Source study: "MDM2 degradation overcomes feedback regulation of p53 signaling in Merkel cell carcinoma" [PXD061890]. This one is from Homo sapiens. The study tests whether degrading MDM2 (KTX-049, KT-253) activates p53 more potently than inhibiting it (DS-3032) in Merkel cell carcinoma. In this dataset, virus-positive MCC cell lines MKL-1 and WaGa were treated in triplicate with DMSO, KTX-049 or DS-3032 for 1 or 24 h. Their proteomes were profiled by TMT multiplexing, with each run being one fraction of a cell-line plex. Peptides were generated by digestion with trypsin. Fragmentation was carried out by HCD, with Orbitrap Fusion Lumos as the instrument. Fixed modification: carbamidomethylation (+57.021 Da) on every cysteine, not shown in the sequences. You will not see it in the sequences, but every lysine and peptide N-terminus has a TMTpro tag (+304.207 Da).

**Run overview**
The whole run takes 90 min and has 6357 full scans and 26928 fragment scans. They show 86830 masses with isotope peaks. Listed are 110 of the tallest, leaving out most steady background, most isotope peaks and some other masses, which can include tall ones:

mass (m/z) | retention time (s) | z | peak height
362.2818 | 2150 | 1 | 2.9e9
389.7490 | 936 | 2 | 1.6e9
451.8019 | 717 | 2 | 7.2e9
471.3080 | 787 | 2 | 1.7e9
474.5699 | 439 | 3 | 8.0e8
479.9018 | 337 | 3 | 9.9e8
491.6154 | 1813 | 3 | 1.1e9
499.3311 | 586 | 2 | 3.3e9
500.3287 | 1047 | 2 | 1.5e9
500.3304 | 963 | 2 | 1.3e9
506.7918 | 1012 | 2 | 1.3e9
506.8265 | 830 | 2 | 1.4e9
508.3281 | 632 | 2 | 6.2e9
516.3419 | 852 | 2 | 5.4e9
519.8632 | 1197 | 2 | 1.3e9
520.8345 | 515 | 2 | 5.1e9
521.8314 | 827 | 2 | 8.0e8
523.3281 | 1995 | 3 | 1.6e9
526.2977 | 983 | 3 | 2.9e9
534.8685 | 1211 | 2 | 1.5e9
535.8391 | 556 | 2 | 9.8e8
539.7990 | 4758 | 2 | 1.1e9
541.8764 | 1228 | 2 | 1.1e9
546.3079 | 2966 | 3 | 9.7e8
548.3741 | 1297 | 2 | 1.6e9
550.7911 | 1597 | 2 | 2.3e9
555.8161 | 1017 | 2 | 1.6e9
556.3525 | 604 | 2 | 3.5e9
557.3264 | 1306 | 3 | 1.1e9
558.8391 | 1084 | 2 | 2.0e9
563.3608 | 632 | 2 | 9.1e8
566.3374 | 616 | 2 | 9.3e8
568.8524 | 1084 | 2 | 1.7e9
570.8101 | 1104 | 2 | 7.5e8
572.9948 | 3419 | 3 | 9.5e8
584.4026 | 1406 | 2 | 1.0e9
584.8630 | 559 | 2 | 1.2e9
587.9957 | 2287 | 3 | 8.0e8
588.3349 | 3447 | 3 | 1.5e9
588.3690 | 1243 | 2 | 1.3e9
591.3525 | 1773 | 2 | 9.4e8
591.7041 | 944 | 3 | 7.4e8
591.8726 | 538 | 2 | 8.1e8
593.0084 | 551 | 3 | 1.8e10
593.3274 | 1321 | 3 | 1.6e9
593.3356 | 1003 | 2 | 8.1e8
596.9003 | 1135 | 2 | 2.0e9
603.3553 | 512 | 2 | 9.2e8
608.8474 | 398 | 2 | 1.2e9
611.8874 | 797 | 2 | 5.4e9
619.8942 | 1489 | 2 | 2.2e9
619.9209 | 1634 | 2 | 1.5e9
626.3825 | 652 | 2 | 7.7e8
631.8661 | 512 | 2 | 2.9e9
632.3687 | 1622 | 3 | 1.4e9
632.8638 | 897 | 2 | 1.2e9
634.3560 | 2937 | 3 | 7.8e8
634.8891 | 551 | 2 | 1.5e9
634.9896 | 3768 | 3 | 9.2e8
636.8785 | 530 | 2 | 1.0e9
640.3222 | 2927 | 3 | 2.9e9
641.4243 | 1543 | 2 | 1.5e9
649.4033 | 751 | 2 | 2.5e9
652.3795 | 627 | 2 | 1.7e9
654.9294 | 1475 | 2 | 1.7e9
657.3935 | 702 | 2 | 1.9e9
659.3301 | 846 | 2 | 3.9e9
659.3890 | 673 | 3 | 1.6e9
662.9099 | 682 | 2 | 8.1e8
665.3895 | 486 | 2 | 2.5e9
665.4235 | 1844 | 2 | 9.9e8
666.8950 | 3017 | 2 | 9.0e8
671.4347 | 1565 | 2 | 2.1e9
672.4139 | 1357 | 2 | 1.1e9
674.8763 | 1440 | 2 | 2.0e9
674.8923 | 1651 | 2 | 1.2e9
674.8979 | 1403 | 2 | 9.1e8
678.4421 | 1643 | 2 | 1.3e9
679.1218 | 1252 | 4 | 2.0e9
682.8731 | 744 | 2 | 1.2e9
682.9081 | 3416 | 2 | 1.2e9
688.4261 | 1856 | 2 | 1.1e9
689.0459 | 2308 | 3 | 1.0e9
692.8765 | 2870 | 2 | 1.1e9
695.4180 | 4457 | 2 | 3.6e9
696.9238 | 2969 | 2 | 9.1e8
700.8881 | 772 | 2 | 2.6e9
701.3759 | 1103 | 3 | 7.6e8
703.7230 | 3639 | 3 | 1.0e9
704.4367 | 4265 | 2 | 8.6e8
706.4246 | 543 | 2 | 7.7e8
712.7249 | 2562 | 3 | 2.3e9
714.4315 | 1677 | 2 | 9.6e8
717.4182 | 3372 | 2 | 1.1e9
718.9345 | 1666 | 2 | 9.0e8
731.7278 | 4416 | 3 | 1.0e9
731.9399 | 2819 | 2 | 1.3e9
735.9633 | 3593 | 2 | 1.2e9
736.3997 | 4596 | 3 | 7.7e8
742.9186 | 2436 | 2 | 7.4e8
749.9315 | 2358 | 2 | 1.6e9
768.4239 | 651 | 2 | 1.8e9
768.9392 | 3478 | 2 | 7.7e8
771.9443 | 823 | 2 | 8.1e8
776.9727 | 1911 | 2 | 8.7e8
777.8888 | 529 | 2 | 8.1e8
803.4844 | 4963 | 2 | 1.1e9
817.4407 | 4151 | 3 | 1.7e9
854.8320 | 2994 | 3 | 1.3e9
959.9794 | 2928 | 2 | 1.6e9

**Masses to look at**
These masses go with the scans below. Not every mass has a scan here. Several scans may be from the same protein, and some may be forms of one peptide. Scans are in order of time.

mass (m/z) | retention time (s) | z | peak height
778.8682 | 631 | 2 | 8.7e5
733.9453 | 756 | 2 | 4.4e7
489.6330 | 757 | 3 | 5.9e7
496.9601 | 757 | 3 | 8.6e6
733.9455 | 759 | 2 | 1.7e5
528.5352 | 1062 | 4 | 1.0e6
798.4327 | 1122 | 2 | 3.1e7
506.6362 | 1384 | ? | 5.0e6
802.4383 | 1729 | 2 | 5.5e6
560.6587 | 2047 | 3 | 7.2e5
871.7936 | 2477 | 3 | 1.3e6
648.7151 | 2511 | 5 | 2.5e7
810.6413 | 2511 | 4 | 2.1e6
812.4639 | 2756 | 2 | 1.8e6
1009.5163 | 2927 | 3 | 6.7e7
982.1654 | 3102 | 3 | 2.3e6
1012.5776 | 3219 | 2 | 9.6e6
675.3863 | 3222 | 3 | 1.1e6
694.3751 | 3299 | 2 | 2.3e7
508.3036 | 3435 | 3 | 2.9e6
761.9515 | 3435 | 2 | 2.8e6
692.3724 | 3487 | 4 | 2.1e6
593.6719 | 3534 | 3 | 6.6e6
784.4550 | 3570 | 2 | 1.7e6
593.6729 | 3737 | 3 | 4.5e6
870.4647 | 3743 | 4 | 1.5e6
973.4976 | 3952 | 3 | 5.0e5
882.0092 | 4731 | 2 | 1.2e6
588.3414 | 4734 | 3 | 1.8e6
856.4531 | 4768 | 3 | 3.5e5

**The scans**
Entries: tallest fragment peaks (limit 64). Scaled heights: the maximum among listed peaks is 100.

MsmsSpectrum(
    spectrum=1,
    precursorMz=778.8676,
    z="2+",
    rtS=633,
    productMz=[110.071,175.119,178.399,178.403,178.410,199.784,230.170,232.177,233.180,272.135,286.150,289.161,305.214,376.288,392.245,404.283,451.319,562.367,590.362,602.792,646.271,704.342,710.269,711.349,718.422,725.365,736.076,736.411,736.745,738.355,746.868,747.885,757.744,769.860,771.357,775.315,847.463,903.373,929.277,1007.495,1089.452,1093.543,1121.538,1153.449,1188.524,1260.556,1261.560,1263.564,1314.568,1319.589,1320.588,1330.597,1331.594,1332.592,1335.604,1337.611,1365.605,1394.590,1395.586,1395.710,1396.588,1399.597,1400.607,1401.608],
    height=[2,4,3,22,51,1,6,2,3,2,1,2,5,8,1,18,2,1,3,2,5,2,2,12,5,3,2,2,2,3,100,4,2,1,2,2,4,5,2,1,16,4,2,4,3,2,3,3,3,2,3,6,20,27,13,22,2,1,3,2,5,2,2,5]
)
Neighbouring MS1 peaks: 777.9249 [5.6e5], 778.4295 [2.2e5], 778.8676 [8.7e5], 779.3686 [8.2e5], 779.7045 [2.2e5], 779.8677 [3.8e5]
Peak labels: 175.119 [y1+ +R] | 289.161 [y2+ +N] | 710.269 [y5+ +CNM[Oxidation]] | 1153.449 [y8+ +WQE] | 404.283 [b1+ +V] | 590.362 [b2+ +W] | 718.422 [b3+ +Q] | 847.463 [b4+ +E] | 1007.495 [b5+ +C] | 1121.538 [b6+ +N] | 272.135 [y2-NH3+] | 646.271 [y5-CH4SO+] | 775.315 [y6-CH4SO+] | 903.373 [y7-CH4SO+] | 1089.452 [y8-CH4SO+] | 376.288 [a1+] | 562.367 [a2+] | 1093.543 [a6+] | 746.868 [parent-CH4SO++] | 769.860 [parent-H2O++] | 305.214 [whole tag]
Match: VWQECNM[Oxidation]NR
Reliability: probable

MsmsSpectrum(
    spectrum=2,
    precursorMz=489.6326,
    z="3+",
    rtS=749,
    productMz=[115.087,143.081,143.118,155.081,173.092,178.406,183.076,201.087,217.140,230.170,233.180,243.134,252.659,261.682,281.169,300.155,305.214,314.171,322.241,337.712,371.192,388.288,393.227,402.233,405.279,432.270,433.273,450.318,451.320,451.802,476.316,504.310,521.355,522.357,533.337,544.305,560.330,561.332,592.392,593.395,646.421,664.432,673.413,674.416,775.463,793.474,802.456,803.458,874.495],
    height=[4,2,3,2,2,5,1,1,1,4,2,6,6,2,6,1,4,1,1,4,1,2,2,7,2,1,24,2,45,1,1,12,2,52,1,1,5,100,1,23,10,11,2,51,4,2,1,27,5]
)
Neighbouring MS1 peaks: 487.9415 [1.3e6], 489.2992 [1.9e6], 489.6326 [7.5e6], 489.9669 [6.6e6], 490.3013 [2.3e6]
Peak labels: 451.320 [y1+ +K] | 522.357 [y2+ +A] | 261.682 [y2++] | 593.395 [y3+ +A] | 664.432 [y4+ +A] | 793.474 [y5+ +E] | 433.273 [b1+ +Q] | 504.310 [b2+ +A] | 561.332 [b3+ +G] | 674.416 [b4+ +L] | 803.458 [b5+ +E] | 874.495 [b6+ +A] | 646.421 [y4-H2O+] | 775.463 [y5-H2O+] | 544.305 [b3-NH3+] | 405.279 [a1+] | 476.316 [a2+] | 533.337 [a3+] | 115.087 [int. AA-CO] | 143.081 [int. AA] | 173.092 [int. EA-CO] | 183.076 [int. EA-H2O] | 201.087 [int. EA] | 243.134 [int. LE] | 300.155 [int. GLE] | 314.171 [int. LEA] | 371.192 [int. AGLE] | 305.214 [whole tag]
Match: QAGLEAAAK
Reliability: confident

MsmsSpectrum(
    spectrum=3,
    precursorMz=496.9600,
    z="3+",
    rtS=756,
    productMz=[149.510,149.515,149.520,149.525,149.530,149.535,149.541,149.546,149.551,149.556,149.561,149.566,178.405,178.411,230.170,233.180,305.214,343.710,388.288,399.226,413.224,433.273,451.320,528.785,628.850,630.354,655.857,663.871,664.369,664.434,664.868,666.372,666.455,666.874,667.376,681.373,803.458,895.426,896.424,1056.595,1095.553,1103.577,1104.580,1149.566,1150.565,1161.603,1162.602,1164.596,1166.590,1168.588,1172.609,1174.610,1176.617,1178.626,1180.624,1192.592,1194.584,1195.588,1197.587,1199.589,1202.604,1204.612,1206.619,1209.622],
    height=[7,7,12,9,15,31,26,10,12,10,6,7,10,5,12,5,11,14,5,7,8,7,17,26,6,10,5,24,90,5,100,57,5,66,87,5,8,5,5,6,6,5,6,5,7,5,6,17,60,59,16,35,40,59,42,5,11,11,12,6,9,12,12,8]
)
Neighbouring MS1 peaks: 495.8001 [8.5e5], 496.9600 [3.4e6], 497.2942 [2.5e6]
Peak labels: none made
Match: none found

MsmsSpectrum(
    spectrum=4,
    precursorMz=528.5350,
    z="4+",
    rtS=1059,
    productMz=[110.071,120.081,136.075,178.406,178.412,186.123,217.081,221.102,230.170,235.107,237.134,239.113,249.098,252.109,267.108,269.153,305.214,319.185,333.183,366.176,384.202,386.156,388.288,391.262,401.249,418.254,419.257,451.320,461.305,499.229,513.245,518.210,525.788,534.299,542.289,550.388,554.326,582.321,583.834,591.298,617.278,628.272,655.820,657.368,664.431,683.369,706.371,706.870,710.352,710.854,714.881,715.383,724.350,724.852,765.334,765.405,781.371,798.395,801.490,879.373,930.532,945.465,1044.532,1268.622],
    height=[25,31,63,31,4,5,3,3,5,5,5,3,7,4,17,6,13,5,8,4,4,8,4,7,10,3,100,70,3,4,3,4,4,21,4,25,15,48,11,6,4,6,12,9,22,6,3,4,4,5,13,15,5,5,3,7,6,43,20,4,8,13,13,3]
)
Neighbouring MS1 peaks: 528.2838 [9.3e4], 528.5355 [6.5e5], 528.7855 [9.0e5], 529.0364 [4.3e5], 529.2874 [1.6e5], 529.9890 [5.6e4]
Peak labels: 451.320 [y1+ +K] | 550.388 [y2+ +V] | 664.431 [y3+ +N] | 801.490 [y4+ +H] | 401.249 [y4++] | 930.532 [y5+ +E] | 534.299 [y6++ +H] | 583.834 [y7++ +V] | 657.368 [y8++ +F] | 714.881 [y9++ +D] | 765.405 [y10++ +T] | 419.257 [b1+ +N] | 582.321 [b2+ +Y] | 683.369 [b3+ +T] | 798.395 [b4+ +D] | 945.465 [b5+ +F] | 1044.532 [b6+ +V] | 591.298 [b7++ +H] | 655.820 [b8++ +E] | 724.350 [b9++ +H] | 781.371 [b10++ +N] | 525.788 [y6-NH3++] | 706.371 [y9-NH3++] | 391.262 [a1+] | 554.326 [a2+] | 217.081 [int. TD] | 237.134 [int. VH] | 239.113 [int. HE-CO] | 249.098 [int. HE-H2O] | 252.109 [int. HN] | 267.108 [int. HE] | 366.176 [int. VHE] | 384.202 [int. FVH] | 499.229 [int. DFVH] | 513.245 [int. FVHE] | 518.210 [int. HEHN] | 110.071 [imm(H)] | 120.081 [imm(F)] | 136.075 [imm(Y)] | 305.214 [whole tag] | 706.870 [y9-NH3++ M+1] | 715.383 [y9++ M+1] | 724.852 [b9++ M+1]
Match: NYTDFVHEHNVK
Reliability: confident

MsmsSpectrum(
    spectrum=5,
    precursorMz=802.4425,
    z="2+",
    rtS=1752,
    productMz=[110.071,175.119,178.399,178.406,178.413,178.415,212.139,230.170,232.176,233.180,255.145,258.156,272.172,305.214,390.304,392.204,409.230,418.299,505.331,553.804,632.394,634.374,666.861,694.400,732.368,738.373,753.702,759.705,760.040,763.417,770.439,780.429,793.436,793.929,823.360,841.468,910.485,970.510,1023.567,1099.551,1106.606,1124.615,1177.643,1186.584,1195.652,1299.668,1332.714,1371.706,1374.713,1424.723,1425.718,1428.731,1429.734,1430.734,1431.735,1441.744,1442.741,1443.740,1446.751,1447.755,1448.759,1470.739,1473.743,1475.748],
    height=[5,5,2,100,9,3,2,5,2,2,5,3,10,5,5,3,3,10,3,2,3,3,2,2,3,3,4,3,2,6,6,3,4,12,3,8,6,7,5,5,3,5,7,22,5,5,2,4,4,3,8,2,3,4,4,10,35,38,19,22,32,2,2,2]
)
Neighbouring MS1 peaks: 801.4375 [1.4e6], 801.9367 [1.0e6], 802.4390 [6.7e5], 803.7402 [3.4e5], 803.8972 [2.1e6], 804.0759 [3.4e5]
Peak labels: 175.119 [y1+ +R] | 272.172 [y2+ +P] | 409.230 [y3+ +H] | 694.400 [y6+ +LTA] | 841.468 [y7+ +F] | 970.510 [y8+ +E] | 1099.551 [y9+ +E] | 1186.584 [y10+ +S] | 418.299 [b1+ +L] | 505.331 [b2+ +S] | 634.374 [b3+ +E] | 763.417 [b4+ +E] | 910.485 [b5+ +F] | 1023.567 [b6+ +L] | 1124.615 [b7+ +T] | 1195.652 [b8+ +A] | 1332.714 [b9+ +H] | 666.861 [b9++] | 255.145 [y2-NH3+] | 392.204 [y3-NH3+] | 1106.606 [b7-H2O+] | 1177.643 [b8-H2O+] | 390.304 [a1+] | 793.436 [parent-H2O++] | 793.929 [parent-NH3++] | 110.071 [imm(H)] | 305.214 [whole tag]
Match: LSEEFLTAHPR
Reliability: confident

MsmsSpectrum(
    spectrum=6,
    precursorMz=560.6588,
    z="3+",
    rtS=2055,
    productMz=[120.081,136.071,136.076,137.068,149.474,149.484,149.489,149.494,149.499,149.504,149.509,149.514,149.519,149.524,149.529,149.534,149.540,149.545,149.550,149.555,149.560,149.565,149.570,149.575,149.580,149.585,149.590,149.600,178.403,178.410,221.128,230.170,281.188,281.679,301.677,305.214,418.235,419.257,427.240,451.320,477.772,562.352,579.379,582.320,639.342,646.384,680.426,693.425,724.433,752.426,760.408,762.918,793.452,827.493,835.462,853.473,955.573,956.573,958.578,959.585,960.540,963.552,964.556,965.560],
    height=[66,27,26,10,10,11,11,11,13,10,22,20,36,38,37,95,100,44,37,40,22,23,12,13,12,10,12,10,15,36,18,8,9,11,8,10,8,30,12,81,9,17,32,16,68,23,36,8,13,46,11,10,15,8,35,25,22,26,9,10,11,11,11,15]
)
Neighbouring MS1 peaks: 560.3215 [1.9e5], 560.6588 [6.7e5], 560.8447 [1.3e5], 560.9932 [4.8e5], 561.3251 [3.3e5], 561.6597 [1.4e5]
Peak labels: 451.320 [y1+ +K] | 579.379 [y2+ +Q] | 680.426 [y3+ +T] | 827.493 [y4+ +F] | 419.257 [b1+ +N] | 582.320 [b2+ +Y] | 639.342 [b3+ +G] | 752.426 [b4+ +L] | 853.473 [b5+ +T] | 562.352 [y2-NH3+] | 281.679 [y2-NH3++] | 835.462 [b5-H2O+] | 724.433 [a4+] | 120.081 [imm(F)] | 136.076 [imm(Y)] | 305.214 [whole tag]
Match: NYGLTFTQK
Reliability: confident

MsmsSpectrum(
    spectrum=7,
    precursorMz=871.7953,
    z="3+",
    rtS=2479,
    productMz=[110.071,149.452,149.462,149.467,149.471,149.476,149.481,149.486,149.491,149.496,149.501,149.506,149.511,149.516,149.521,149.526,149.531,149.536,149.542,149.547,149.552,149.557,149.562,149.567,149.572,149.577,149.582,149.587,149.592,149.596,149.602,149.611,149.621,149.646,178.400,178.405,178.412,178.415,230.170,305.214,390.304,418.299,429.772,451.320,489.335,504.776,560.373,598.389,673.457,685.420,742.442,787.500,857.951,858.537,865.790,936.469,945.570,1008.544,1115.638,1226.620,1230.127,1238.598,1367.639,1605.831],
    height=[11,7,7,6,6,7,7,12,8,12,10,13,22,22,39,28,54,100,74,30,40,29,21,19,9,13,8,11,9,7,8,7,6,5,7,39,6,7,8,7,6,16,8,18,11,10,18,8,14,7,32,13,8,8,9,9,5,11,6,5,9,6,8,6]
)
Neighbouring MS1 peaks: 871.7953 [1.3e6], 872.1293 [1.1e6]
Peak labels: 451.320 [y1+ +K] | 598.389 [y2+ +F] | 685.420 [y3+ +S] | 742.442 [y4+ +G] | 1008.544 [y6+ +HE] | 504.776 [y6++] | 1238.598 [y8+ +DD] | 1367.639 [y9+ +E] | 418.299 [b1+ +I] | 489.335 [b2+ +A] | 560.373 [b3+ +A] | 673.457 [b4+ +L] | 787.500 [b5+ +N] | 858.537 [b6+ +A] | 945.570 [b7+ +S] | 1605.831 [b13+] | 936.469 [b15++ +HE] | 1115.638 [b9-H2O+] | 390.304 [a1+] | 865.790 [parent-H2O+++] | 110.071 [imm(H)] | 305.214 [whole tag]
Match: IAALNASSTIEDDHEGSFK
Reliability: confident

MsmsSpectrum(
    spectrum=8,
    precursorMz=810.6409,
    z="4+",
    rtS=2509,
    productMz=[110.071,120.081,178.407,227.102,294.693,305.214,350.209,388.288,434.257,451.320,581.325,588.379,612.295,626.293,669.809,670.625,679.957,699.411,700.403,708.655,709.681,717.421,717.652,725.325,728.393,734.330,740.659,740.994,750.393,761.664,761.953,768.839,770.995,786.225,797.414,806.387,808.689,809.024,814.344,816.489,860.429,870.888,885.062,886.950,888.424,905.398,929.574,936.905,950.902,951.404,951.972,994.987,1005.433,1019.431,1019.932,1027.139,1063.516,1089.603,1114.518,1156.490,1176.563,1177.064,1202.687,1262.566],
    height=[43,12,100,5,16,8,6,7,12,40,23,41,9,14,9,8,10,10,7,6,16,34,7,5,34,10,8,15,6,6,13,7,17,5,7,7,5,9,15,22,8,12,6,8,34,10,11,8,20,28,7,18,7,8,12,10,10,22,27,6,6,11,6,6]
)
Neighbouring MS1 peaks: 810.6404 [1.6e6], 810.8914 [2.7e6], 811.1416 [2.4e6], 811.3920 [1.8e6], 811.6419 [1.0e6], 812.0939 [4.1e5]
Peak labels: 451.320 [y1+ +K] | 588.379 [y2+ +H] | 294.693 [y2++] | 717.421 [y3+ +E] | 816.489 [y4+ +V] | 929.574 [y5+ +L] | 1089.603 [y6+ +C] | 1202.687 [y7+ +I] | 750.393 [y9++ +CH] | 886.950 [y11++ +CI] | 994.987 [y13++ +SE] | 1063.516 [y14++ +H] | 1176.563 [y16++ +PE] | 434.257 [b1+ +E] | 581.325 [b2+ +F] | 728.393 [b3+ +F] | 888.424 [b4+ +C] | 1114.518 [b6+ +PE] | 626.293 [b7++ +H] | 669.809 [b8++ +S] | 734.330 [b9++ +E] | 814.344 [b10++ +C] | 870.888 [b11++ +I] | 950.902 [b12++ +C] | 1019.431 [b13++ +H] | 679.957 [b13+++] | 717.652 [b14+++ +I] | 770.995 [b15+++ +C] | 808.689 [b16+++ +L] | 699.411 [y3-H2O+] | 350.209 [y3-H2O++] | 725.325 [b9-H2O++] | 700.403 [a3+] | 860.429 [a4+] | 806.387 [parent-NH3++++] | 227.102 [int. PE] | 110.071 [imm(H)] | 120.081 [imm(F)] | 305.214 [whole tag] | 809.024 [b16+++ M+1] | 951.404 [b12++ M+1] | 1019.932 [b13++ M+1] | 1177.064 [y16++ M+1]
Match: EFFCPEHSECICHICLVEHK
Reliability: confident

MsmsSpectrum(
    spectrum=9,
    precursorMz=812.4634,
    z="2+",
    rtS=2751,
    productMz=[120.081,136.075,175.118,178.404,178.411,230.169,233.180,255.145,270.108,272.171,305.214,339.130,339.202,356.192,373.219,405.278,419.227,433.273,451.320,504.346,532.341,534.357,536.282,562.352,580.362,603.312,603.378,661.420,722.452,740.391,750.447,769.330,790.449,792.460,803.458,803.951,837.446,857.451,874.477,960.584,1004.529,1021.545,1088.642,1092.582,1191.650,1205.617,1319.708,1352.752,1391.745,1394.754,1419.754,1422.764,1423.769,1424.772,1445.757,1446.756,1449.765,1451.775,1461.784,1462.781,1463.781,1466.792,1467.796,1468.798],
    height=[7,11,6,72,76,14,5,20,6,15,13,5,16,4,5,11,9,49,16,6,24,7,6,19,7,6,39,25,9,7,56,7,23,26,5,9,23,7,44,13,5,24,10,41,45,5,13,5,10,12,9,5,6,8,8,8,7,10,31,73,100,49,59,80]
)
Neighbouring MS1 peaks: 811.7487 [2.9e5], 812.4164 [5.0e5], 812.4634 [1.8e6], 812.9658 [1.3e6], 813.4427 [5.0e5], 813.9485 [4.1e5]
Peak labels: 175.118 [y1+ +R] | 272.171 [y2+ +P] | 373.219 [y3+ +T] | 536.282 [y4+ +Y] | 874.477 [y7+ +PLQ] | 1021.545 [y8+ +F] | 1092.582 [y9+ +A] | 1191.650 [y10+ +V] | 433.273 [b1+ +Q] | 532.341 [b2+ +V] | 603.378 [b3+ +A] | 750.447 [b4+ +F] | 960.584 [b6+ +PL] | 1088.642 [b7+ +Q] | 1352.752 [b9+ +YT] | 255.145 [y2-NH3+] | 356.192 [y3-NH3+] | 857.451 [y7-NH3+] | 405.278 [a1+] | 504.346 [a2+] | 722.452 [a4+] | 803.458 [parent-H2O++] | 803.951 [parent-NH3++] | 339.202 [int. PLQ] | 603.312 [int. PLQYT] | 120.081 [imm(F)] | 136.075 [imm(Y)] | 305.214 [whole tag]
Match: QVAFPLQYTPR
Reliability: confident

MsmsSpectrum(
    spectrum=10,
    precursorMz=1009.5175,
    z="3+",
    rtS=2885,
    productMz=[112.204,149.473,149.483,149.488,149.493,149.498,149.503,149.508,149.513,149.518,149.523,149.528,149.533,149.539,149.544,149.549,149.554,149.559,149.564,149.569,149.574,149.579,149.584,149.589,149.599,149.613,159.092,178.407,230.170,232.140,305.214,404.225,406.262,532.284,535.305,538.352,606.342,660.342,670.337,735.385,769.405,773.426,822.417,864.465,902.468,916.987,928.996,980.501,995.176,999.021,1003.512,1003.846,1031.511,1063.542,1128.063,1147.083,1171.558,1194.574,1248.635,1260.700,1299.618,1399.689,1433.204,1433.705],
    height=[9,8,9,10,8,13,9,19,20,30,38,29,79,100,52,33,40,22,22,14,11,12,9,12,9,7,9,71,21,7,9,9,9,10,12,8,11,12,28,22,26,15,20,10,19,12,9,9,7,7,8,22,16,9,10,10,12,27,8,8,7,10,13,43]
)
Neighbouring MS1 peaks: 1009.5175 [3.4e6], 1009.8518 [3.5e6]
Peak labels: 232.140 [y2+ +GR] | 404.225 [y4+ +TA] | 532.284 [y5+ +Q] | 660.342 [y6+ +Q] | 773.426 [y7+ +L] | 902.468 [y8+ +E] | 1031.511 [y9+ +E] | 1194.574 [y10+ +Y] | 864.465 [y12++ +TK] | 406.262 [b1+ +T] | 535.305 [b2+ +E] | 606.342 [b3+ +A] | 735.385 [b4+ +E] | 822.417 [b5+ +S] | 1171.558 [b7+ +WY] | 1299.618 [b8+ +Q] | 916.987 [b10++ +TK] | 1003.512 [parent-H2O+++] | 1003.846 [parent-NH3+++] | 159.092 [imm(W)] | 305.214 [whole tag]
Match: TEAESWYQTKYEELQQTAGR
Reliability: confident

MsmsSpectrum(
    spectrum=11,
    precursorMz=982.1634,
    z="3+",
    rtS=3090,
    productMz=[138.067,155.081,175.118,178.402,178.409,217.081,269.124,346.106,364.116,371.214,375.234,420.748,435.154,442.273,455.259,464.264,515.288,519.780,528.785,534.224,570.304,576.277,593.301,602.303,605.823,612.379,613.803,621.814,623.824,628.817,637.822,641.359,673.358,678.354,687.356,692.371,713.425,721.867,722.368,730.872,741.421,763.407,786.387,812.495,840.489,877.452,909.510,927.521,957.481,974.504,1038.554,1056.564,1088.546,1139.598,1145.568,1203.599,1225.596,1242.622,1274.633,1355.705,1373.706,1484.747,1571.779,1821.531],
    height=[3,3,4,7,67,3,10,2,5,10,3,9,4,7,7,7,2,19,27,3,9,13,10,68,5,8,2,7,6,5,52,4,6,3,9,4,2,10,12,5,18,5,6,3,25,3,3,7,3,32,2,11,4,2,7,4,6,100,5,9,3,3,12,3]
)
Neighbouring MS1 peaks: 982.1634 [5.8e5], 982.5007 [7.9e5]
Peak labels: 175.118 [y1+ +R] | 375.234 [y3+ +TV] | 593.301 [y4+ +W[Dioxidation]] | 692.371 [y5+ +V] | 763.407 [y6+ +A] | 877.452 [y7+ +N] | 974.504 [y8+ +P] | 1088.546 [y9+ +N] | 1145.568 [y10+ +G] | 1242.622 [y11+ +P] | 621.814 [y11++] | 1355.705 [y12+ +L] | 678.354 [y12++] | 1484.747 [y13+ +E] | 1571.779 [y14+ +S] | 786.387 [y14++] | 442.273 [b1+ +H] | 612.379 [b3+ +GL] | 741.421 [b4+ +E] | 371.214 [b4++] | 840.489 [b5+ +V] | 420.748 [b5++] | 927.521 [b6+ +S] | 464.264 [b6++] | 1056.564 [b7+ +E] | 528.785 [b7++] | 1203.599 [b8+ +M[Oxidation]] | 602.303 [b8++] | 1274.633 [b9+ +A] | 637.822 [b9++] | 1373.706 [b10+ +V] | 687.356 [b10++] | 730.872 [b11++ +S] | 576.277 [y4-NH3+] | 957.481 [y8-NH3+] | 1225.596 [y11-NH3+] | 909.510 [b6-H2O+] | 455.259 [b6-H2O++] | 1038.554 [b7-H2O+] | 519.780 [b7-H2O++] | 1139.598 [b8-CH4SO+] | 628.817 [b9-H2O++] | 721.867 [b11-H2O++] | 713.425 [a4+] | 812.495 [a5+] | 155.081 [int. PG] | 217.081 [int. SE] | 269.124 [int. PGN] | 346.106 [int. SEM[Oxidation]-H2O] | 364.116 [int. SEM[Oxidation]] | 435.154 [int. SEM[Oxidation]A] | 722.368 [b11-H2O++ M+1]
Match: HGLEVSEM[Oxidation]AVSELPGNPNAVW[Dioxidation]TVR
Reliability: probable

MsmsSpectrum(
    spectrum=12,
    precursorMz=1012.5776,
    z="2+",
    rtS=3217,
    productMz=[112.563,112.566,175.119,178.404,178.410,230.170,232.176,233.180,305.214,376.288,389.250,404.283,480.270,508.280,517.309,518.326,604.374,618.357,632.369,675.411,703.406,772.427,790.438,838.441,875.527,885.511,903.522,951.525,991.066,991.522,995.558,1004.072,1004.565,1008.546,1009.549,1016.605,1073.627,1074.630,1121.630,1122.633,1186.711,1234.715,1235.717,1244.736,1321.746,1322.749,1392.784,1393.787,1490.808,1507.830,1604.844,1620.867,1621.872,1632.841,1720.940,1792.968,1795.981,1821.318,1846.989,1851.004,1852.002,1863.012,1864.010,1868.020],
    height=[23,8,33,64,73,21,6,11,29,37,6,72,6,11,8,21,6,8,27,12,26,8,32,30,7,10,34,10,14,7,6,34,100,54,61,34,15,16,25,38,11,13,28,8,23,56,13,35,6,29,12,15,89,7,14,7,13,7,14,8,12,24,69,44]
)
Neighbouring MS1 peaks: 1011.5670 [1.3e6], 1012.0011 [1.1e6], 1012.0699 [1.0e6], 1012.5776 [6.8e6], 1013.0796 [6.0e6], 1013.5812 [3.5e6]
Peak labels: 175.119 [y1+ +R] | 389.250 [y3+ +TL] | 517.309 [y4+ +Q] | 618.357 [y5+ +T] | 838.441 [y7+ +GY] | 951.525 [y8+ +L] | 1008.546 [y9+ +G] | 1121.630 [y10+ +I] | 1234.715 [y11+ +L] | 1321.746 [y12+ +S] | 1392.784 [y13+ +A] | 1620.867 [y15+ +NN] | 404.283 [b1+ +V] | 518.326 [b2+ +N] | 632.369 [b3+ +N] | 703.406 [b4+ +A] | 790.438 [b5+ +S] | 903.522 [b6+ +L] | 1016.605 [b7+ +I] | 1073.627 [b8+ +G] | 1186.711 [b9+ +L] | 1507.830 [b12+ +GYT] | 991.522 [y9-NH3+] | 772.427 [b5-H2O+] | 885.511 [b6-H2O+] | 1490.808 [b12-NH3+] | 376.288 [a1+] | 604.374 [a3+] | 675.411 [a4+] | 875.527 [a6+] | 1004.072 [parent-NH3++] | 305.214 [whole tag] | 1009.549 [y9+ M+1] | 1074.630 [b8+ M+1]
Match: VNNASLIGLGYTQTLR
Reliability: confident

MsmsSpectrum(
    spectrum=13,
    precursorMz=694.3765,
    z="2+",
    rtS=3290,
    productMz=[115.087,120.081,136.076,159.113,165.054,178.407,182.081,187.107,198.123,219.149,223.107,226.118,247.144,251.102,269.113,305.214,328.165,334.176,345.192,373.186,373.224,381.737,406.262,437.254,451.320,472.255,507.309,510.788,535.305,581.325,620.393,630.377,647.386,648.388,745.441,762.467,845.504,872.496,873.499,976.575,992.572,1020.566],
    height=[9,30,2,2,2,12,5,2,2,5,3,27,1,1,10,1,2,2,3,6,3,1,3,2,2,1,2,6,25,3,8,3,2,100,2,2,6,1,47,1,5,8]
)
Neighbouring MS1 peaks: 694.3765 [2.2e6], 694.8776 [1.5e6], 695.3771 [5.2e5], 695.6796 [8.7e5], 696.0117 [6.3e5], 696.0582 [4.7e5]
Peak labels: 182.081 [y1+ +Y] | 269.113 [y2+ +S] | 406.262 [b1+ +T] | 535.305 [b2+ +E] | 648.388 [b3+ +L] | 745.441 [b4+ +P] | 873.499 [b5+ +Q] | 1020.566 [b6+ +F] | 251.102 [y2-H2O+] | 630.377 [b3-H2O+] | 507.309 [a2+] | 620.393 [a3+] | 845.504 [a5+] | 992.572 [a6+] | 159.113 [int. VS-CO] | 187.107 [int. VS] | 198.123 [int. PQ-CO] | 219.149 [int. FV-CO] | 226.118 [int. PQ] | 247.144 [int. FV] | 334.176 [int. FVS] | 373.186 [int. PQF] | 472.255 [int. PQFV] | 120.081 [imm(F)] | 136.076 [imm(Y)] | 305.214 [whole tag]
Match: TELPQFVSY
Reliability: confident

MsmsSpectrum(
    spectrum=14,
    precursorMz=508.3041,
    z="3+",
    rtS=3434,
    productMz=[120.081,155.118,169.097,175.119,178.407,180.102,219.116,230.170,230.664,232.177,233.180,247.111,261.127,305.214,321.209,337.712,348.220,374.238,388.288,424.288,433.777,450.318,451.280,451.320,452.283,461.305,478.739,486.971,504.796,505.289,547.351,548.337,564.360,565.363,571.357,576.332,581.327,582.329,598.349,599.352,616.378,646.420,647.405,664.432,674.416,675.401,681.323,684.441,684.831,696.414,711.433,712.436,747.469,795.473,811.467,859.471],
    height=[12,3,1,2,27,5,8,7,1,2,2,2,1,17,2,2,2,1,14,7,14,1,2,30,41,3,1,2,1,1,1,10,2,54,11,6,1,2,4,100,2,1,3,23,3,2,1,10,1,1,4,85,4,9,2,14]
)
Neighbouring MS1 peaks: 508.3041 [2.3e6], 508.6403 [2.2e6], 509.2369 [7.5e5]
Peak labels: 451.320 [y1+ +K] | 565.363 [y2+ +N] | 664.432 [y3+ +V] | 811.467 [y4+ +M[Oxidation]] | 452.283 [b1+ +F] | 599.352 [b2+ +F] | 712.436 [b3+ +L] | 859.471 [b4+ +M[Oxidation]] | 547.351 [y2-H2O+] | 548.337 [y2-NH3+] | 646.420 [y3-H2O+] | 647.405 [y3-NH3+] | 747.469 [y4-CH4SO+] | 795.473 [b4-CH4SO+] | 424.288 [a1+] | 571.357 [a2+] | 684.441 [a3+] | 486.971 [parent-CH4SO+++] | 219.116 [int. M[Oxidation]V-CO] | 247.111 [int. M[Oxidation]V] | 261.127 [int. LM[Oxidation]] | 120.081 [imm(F)] | 305.214 [whole tag]
Match: FFLM[Oxidation]VNK
Reliability: confident

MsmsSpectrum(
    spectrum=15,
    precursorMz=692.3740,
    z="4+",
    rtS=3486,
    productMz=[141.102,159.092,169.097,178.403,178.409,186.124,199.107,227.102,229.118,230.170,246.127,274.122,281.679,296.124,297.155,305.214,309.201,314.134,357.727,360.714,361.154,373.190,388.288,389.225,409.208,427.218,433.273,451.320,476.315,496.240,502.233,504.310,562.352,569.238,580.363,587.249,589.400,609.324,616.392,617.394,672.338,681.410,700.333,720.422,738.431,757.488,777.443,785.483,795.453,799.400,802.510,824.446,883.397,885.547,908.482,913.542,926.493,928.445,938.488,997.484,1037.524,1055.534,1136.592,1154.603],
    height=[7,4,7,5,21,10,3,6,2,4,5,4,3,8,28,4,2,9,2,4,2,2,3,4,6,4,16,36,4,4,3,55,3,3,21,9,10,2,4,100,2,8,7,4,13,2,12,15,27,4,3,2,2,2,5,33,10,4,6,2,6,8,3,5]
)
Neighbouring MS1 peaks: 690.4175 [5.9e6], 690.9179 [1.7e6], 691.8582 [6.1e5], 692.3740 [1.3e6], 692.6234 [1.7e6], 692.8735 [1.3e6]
Peak labels: 451.320 [y1+ +K] | 580.363 [y2+ +E] | 681.410 [y3+ +T] | 738.431 [y4+ +G] | 795.453 [y5+ +G] | 926.493 [y6+ +M] | 1055.534 [y7+ +E] | 1154.603 [y8+ +V] | 433.273 [b1+ +Q] | 504.310 [b2+ +A] | 617.394 [b3+ +L] | 785.483 [b5+ +PA] | 913.542 [b6+ +Q] | 562.352 [y2-H2O+] | 281.679 [y2-H2O++] | 720.422 [y4-H2O+] | 360.714 [y4-H2O++] | 777.443 [y5-H2O+] | 389.225 [y5-H2O++] | 908.482 [y6-H2O+] | 1037.524 [y7-H2O+] | 1136.592 [y8-H2O+] | 476.315 [a2+] | 589.400 [a3+] | 757.488 [a5+] | 885.547 [a6+] | 141.102 [int. PA-CO] | 169.097 [int. PA] | 199.107 [int. PE-CO] | 227.102 [int. PE] | 229.118 [int. VE] | 246.127 [int. LC-CO] | 274.122 [int. LC] | 296.124 [int. PES-H2O] | 297.155 [int. PAQ] | 314.134 [int. PES] | 361.154 [int. SLC] | 373.190 [int. CIV] | 427.218 [int. PESL] | 502.233 [int. CIVE] | 587.249 [int. PESLC] | 700.333 [int. PESLCI] | 305.214 [whole tag]
Match: QALPAQPESLCIVEMGGTEK
Reliability: confident

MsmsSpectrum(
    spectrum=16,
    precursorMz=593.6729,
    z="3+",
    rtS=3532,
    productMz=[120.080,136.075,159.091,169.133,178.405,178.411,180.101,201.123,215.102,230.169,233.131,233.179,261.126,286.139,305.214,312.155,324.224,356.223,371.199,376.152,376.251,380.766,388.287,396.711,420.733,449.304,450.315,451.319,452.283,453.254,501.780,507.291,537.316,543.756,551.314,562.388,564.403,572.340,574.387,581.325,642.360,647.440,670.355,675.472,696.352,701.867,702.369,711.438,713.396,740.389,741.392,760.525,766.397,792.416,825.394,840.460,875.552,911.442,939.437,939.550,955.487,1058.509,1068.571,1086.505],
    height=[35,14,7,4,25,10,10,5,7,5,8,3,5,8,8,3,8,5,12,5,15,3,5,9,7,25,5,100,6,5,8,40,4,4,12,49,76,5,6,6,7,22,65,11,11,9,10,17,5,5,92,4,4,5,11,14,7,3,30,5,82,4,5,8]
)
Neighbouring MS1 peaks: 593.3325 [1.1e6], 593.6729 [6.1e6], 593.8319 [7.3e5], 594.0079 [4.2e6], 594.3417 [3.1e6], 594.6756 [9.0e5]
Peak labels: 451.319 [y1+ +K] | 564.403 [y2+ +L] | 711.438 [y3+ +M[Oxidation]] | 356.223 [y3++] | 939.550 [y5+ +DL] | 376.251 [b1+ +A] | 507.291 [b2+ +M] | 670.355 [b3+ +Y] | 741.392 [b4+ +A] | 840.460 [b5+ +V] | 955.487 [b6+ +D] | 1068.571 [b7+ +L] | 647.440 [y3-CH4SO+] | 324.224 [y3-CH4SO++] | 760.525 [y4-CH4SO+] | 875.552 [y5-CH4SO+] | 642.360 [a3+] | 713.396 [a4+] | 572.340 [parent-CH4SO+++] | 215.102 [int. VD] | 233.131 [int. LM[Oxidation]-CO] | 261.126 [int. LM[Oxidation]] | 286.139 [int. AVD] | 376.152 [int. DLM[Oxidation]] | 136.075 [imm(Y)] | 305.214 [whole tag]
Match: AMYAVDLM[Oxidation]LK
Reliability: confident

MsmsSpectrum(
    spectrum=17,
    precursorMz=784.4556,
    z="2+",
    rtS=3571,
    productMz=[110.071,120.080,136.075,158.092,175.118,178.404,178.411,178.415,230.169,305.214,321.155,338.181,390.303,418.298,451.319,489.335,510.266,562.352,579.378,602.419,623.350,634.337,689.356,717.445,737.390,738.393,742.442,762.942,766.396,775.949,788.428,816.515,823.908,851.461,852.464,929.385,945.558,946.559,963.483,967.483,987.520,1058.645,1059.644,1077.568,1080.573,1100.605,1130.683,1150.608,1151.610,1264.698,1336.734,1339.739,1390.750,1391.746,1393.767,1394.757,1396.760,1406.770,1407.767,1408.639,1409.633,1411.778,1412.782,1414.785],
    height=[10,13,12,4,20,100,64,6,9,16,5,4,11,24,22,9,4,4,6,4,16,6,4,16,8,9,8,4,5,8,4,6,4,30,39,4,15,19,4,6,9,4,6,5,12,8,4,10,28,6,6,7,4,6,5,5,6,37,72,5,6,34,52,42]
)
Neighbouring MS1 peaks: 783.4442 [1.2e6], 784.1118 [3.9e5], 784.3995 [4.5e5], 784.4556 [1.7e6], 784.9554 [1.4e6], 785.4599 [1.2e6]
Peak labels: 175.118 [y1+ +R] | 338.181 [y2+ +Y] | 510.266 [y4+ +AT] | 623.350 [y5+ +I] | 851.461 [y7+ +VE] | 1150.608 [y10+ +ALD] | 418.298 [b1+ +L] | 489.335 [b2+ +A] | 602.419 [b3+ +L] | 717.445 [b4+ +D] | 816.515 [b5+ +V] | 945.558 [b6+ +E] | 1058.645 [b7+ +I] | 158.092 [y1-NH3+] | 321.155 [y2-NH3+] | 390.303 [a1+] | 136.075 [imm(Y)] | 305.214 [whole tag]
Match: LALDVEIATYR
Reliability: confident

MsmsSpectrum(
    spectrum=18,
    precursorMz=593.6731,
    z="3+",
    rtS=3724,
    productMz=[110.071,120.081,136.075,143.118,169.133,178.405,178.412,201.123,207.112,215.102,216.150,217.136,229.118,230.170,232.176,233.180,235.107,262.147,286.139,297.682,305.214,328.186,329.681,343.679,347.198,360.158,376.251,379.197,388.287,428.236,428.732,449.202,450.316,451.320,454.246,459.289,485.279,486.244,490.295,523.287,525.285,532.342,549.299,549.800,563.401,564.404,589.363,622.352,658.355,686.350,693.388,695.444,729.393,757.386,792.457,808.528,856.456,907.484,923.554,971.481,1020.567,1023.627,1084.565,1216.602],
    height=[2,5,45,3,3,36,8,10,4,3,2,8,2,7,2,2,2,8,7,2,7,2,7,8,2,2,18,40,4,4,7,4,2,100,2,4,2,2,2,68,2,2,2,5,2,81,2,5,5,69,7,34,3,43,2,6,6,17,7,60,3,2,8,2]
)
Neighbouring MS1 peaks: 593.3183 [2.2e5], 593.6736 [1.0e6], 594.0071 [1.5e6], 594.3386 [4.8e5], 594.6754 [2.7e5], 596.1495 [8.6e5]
Same precursor as scan 16, but 3 min later. A modification may sit on another residue here, which would move the fragments between the two sites. Shared peaks include scan 16's b1+, y1+ and y2+.
Peak labels: 451.320 [y1+ +K] | 564.404 [y2+ +L] | 695.444 [y3+ +M] | 808.528 [y4+ +L] | 923.554 [y5+ +D] | 376.251 [b1+ +A] | 523.287 [b2+ +M[Oxidation]] | 686.350 [b3+ +Y] | 757.386 [b4+ +A] | 856.456 [b5+ +V] | 971.481 [b6+ +D] | 1084.565 [b7+ +L] | 459.289 [b2-CH4SO+] | 622.352 [b3-CH4SO+] | 693.388 [b4-CH4SO+] | 792.457 [b5-CH4SO+] | 907.484 [b6-CH4SO+] | 1020.567 [b7-CH4SO+] | 658.355 [a3+] | 729.393 [a4+] | 201.123 [int. DL-CO] | 207.112 [int. YA-CO] | 215.102 [int. VD] | 229.118 [int. DL] | 235.107 [int. YA] | 286.139 [int. AVD] | 328.186 [int. VDL] | 360.158 [int. DLM] | 449.202 [int. YAVD] | 136.075 [imm(Y)] | 305.214 [whole tag]
Match: AM[Oxidation]YAVDLMLK
Reliability: confident

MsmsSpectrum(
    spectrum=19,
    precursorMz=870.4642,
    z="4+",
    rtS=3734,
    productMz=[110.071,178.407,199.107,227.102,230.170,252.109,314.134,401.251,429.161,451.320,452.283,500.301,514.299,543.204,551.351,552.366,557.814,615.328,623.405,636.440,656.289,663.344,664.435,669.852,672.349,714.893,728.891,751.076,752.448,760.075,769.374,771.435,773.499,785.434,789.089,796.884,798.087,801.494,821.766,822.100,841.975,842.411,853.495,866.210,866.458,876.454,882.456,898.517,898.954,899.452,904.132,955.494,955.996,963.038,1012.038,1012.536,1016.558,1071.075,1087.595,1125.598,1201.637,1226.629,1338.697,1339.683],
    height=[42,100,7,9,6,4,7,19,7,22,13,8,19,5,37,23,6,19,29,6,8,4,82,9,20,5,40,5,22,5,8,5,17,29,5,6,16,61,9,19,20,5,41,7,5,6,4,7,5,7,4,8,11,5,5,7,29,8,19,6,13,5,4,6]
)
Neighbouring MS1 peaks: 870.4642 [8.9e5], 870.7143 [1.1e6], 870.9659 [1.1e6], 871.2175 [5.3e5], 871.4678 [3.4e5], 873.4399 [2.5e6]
Peak labels: 451.320 [y1+ +K] | 552.366 [y2+ +T] | 623.405 [y3+ +A] | 752.448 [y4+ +E] | 853.495 [y5+ +T] | 1016.558 [y6+ +Y] | 1087.595 [y7+ +A] | 1201.637 [y8+ +N] | 1338.697 [y9+ +H] | 669.852 [y9++] | 842.411 [y12++ +ETD] | 898.954 [y13++ +I] | 955.494 [y14++ +I] | 1012.038 [y15++ +I] | 1125.598 [y17++ +NL] | 1226.629 [y19++ +SN[Deamidated]] | 1339.683 [y21++ +PE] | 452.283 [b1+ +F] | 551.351 [b2+ +V] | 664.435 [b3+ +I] | 801.494 [b4+ +H] | 401.251 [b4++] | 514.299 [b6++ +PE] | 557.814 [b7++ +S] | 615.328 [b8++ +N[Deamidated]] | 672.349 [b9++ +N] | 728.891 [b10++ +L] | 785.434 [b11++ +I] | 841.975 [b12++ +I] | 898.517 [b13++ +I] | 963.038 [b14++ +E] | 1071.075 [b16++ +TD] | 760.075 [b17+++ +H] | 798.087 [b18+++ +N] | 821.766 [b19+++ +A] | 769.374 [y11-NH3++] | 663.344 [b9-H2O++] | 636.440 [a3+] | 773.499 [a4+] | 866.210 [parent-NH3++++] | 199.107 [int. PE-CO] | 227.102 [int. PE] | 252.109 [int. HN] | 314.134 [int. PES] | 429.161 [int. PESN[Deamidated]] | 543.204 [int. PESN[Deamidated]N] | 656.289 [int. PESN[Deamidated]NL] | 110.071 [imm(H)] | 822.100 [b19+++ M+1] | 866.458 [parent-NH3++++ M+1] | 899.452 [y13++ M+1] | 955.996 [y14++ M+1] | 1012.536 [y15++ M+1]
Match: FVIHPESN[Deamidated]NLIIIETDHNAYTEATK
Reliability: confident

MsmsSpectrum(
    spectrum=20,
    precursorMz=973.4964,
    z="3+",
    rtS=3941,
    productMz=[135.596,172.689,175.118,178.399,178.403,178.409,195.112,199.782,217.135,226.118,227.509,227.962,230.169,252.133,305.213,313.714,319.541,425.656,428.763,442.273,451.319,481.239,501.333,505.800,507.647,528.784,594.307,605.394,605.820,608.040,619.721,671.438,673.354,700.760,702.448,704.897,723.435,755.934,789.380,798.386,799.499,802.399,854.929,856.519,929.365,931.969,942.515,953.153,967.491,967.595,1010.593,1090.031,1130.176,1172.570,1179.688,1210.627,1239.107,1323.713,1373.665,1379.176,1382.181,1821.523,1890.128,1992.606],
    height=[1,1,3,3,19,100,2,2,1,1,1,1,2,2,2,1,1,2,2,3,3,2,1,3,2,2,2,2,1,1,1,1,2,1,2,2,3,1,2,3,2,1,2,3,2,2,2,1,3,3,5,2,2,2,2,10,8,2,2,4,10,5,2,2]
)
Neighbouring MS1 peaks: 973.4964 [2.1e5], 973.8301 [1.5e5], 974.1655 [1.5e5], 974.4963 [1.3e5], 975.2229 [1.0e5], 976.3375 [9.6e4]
Peak labels: 175.118 [y1+ +R] | 942.515 [y8+] | 1210.627 [y11+ +PGN] | 605.820 [y11++] | 1323.713 [y12+ +L] | 1239.107 [y23++] | 442.273 [b1+ +H] | 528.784 [b7++] | 594.307 [b8++ +M] | 798.386 [b12++] | 854.929 [b13++ +L] | 931.969 [b15++ +PG] | 789.380 [b12-H2O++] | 967.491 [parent-H2O+++] | 305.213 [whole tag]
Match: HGLEVSEMAVSELPGNPNAVWTVR and a sodium ion in place of a proton (+21.982 Da), position not fixed by the fragments
Reliability: possible

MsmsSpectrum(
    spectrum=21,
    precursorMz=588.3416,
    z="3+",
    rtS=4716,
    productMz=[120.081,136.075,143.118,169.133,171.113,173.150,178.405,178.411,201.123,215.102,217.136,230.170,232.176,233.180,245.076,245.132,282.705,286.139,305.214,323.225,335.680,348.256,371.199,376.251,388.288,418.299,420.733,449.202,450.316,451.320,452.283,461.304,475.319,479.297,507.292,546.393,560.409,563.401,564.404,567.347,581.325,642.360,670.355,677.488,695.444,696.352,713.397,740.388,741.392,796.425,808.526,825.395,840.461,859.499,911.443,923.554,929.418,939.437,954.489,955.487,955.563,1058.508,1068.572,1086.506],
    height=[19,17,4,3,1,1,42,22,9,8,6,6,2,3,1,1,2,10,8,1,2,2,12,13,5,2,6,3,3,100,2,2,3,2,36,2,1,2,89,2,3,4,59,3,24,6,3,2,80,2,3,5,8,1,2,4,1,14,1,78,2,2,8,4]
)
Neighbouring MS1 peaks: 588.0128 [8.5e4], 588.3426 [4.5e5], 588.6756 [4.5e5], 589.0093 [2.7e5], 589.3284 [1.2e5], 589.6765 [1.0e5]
Relative to scan 16, the neutral mass is about 15.99 Da lighter. Shared peaks include that scan's b2+, b3+, b4+, b5+, b6+, b7+, y1+ and y2+. Moved by the same mass: that scan's y3+ to 695.444, y5+ to 923.554.
Peak labels: 451.320 [y1+ +K] | 564.404 [y2+ +L] | 282.705 [y2++] | 695.444 [y3+ +M] | 808.526 [y4+ +L] | 923.554 [y5+ +D] | 376.251 [b1+ +A] | 507.292 [b2+ +M] | 670.355 [b3+ +Y] | 741.392 [b4+ +A] | 840.461 [b5+ +V] | 955.487 [b6+ +D] | 1068.572 [b7+ +L] | 546.393 [y2-H2O+] | 348.256 [a1+] | 479.297 [a2+] | 642.360 [a3+] | 713.397 [a4+] | 143.118 [int. AV-CO] | 171.113 [int. AV] | 215.102 [int. VD] | 217.136 [int. LM-CO] | 245.132 [int. LM] | 286.139 [int. AVD] | 449.202 [int. YAVD] | 136.075 [imm(Y)] | 305.214 [whole tag]
Match: AMYAVDLMLK
Reliability: confident

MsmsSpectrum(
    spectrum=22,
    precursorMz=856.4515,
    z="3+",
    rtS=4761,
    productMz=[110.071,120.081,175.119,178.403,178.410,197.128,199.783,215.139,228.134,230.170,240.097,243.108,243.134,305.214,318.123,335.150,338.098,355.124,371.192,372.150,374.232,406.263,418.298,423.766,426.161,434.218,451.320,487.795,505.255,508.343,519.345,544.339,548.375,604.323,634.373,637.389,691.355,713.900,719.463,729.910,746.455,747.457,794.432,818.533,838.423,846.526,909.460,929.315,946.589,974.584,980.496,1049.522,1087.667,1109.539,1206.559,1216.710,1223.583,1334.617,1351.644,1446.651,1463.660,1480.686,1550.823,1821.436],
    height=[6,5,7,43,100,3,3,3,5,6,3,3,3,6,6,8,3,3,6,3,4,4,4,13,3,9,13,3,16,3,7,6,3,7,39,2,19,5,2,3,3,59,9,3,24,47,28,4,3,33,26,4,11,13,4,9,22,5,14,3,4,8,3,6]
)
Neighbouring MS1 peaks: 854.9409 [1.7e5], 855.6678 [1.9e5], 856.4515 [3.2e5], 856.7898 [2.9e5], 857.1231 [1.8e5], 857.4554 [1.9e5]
Peak labels: 175.119 [y1+ +R] | 335.150 [y2+ +C] | 434.218 [y3+ +V] | 505.255 [y4+ +A] | 604.323 [y5+ +V] | 691.355 [y6+ +S] | 838.423 [y7+ +F] | 909.460 [y8+ +A] | 980.496 [y9+ +A] | 1109.539 [y10+ +E] | 1223.583 [y11+ +N] | 1351.644 [y12+ +Q] | 1480.686 [y13+ +E] | 406.263 [b1+ +T] | 519.345 [b2+ +L] | 634.373 [b3+ +D] | 747.457 [b4+ +L] | 846.526 [b5+ +V] | 974.584 [b6+ +Q] | 1087.667 [b7+ +L] | 1216.710 [b8+ +E] | 318.123 [y2-NH3+] | 1206.559 [y11-NH3+] | 1334.617 [y12-NH3+] | 1463.660 [y13-NH3+] | 719.463 [a4+] | 818.533 [a5+] | 946.589 [a6+] | 215.139 [int. LE-CO] | 228.134 [int. VQ] | 243.108 [int. QN] | 243.134 [int. LE] | 371.192 [int. QLE] | 372.150 [int. EQN] | 120.081 [imm(F)] | 305.214 [whole tag]
Match: TLDLVQLEQNEAAFSVAVCR
Reliability: confident

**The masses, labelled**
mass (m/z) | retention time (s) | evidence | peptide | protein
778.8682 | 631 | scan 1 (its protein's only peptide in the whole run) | VWQECNM[Oxidation]NR | MED13 (rests on one peptide)
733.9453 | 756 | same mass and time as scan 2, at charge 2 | QAGLEAAAK | TRIM25
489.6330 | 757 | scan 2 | QAGLEAAAK | TRIM25
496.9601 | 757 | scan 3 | not assigned | -
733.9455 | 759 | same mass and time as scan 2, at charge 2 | QAGLEAAAK | TRIM25
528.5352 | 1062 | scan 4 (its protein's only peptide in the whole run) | NYTDFVHEHNVK | EPB41L5 (rests on one peptide)
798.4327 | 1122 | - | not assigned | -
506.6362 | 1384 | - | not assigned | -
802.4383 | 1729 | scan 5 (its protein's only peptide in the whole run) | LSEEFLTAHPR | TBCE (rests on one peptide)
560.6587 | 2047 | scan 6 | NYGLTFTQK | VDAC3
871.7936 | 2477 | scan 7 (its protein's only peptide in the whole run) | IAALNASSTIEDDHEGSFK | CABIN1 (rests on one peptide)
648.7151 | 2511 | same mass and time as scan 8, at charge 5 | EFFCPEHSECICHICLVEHK | TRIM25
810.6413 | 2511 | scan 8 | EFFCPEHSECICHICLVEHK | TRIM25
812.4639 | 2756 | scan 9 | QVAFPLQYTPR | SF3B3
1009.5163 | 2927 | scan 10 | TEAESWYQTKYEELQQTAGR | KRT5 (or a close relative)
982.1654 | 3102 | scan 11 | HGLEVSEM[Oxidation]AVSELPGNPNAVW[Dioxidation]TVR | SF3B3
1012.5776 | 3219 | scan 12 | VNNASLIGLGYTQTLR | VDAC3
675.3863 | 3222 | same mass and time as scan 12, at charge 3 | VNNASLIGLGYTQTLR | VDAC3
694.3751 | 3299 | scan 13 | TELPQFVSY | TTLL12
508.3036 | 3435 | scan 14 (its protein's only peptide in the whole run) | FFLM[Oxidation]VNK | AP4S1 (rests on one peptide)
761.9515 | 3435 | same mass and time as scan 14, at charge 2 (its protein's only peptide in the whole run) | FFLM[Oxidation]VNK | AP4S1 (rests on one peptide)
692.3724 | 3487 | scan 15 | QALPAQPESLCIVEMGGTEK | SF3B3
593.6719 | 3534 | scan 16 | AMYAVDLM[Oxidation]LK | TTLL12
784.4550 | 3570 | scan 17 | LALDVEIATYR | KRT5 (or a close relative)
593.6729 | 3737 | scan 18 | AM[Oxidation]YAVDLMLK | TTLL12
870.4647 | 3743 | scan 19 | FVIHPESN[Deamidated]NLIIIETDHNAYTEATK | SF3B3
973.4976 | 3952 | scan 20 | HGLEVSEMAVSELPGNPNAVWTVR with a sodium ion in place of a proton (+21.982 Da) (unlocalised) (only a guess) | SF3B3, if the peptide is right
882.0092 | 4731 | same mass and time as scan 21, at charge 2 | AMYAVDLMLK | TTLL12
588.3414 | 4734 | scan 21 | AMYAVDLMLK | TTLL12
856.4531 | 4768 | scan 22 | TLDLVQLEQNEAAFSVAVCR | SF3B3

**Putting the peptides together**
- Scans 2 and 8: 2 peptides of E3 ubiquitin/ISG15 ligase TRIM25 (TRIM25, Q14258). These scans cover residues 165-184 and 417-425 of its 630 residues.
- Scans 6 and 12: 2 peptides of Non-selective voltage-gated ion channel VDAC3 (VDAC3, Q9Y277). These scans cover residues 66-74 and 237-252 of its 283 residues.
- Scans 9, 11, 15, 19 and 22: 5 peptides of Splicing factor 3B subunit 3 (SF3B3, Q15393). These scans cover residues 440-463, 631-650, 776-786, 788-812 and 876-895 of its 1217 residues. Scan 20 may belong here too.
- Scans 10 and 17: 2 peptides of Keratin, type II cytoskeletal 5 (KRT5, P13647). These scans cover residues 355-374 and 461-471 of its 590 residues. 1 of the peptides could also come from a close relative.
- Scans 13, 16, 18 and 21: 2 peptides of Tubulin--tyrosine ligase-like protein 12 (TTLL12, Q14166). These scans cover residues 395-403 and 579-588 of its 644 residues.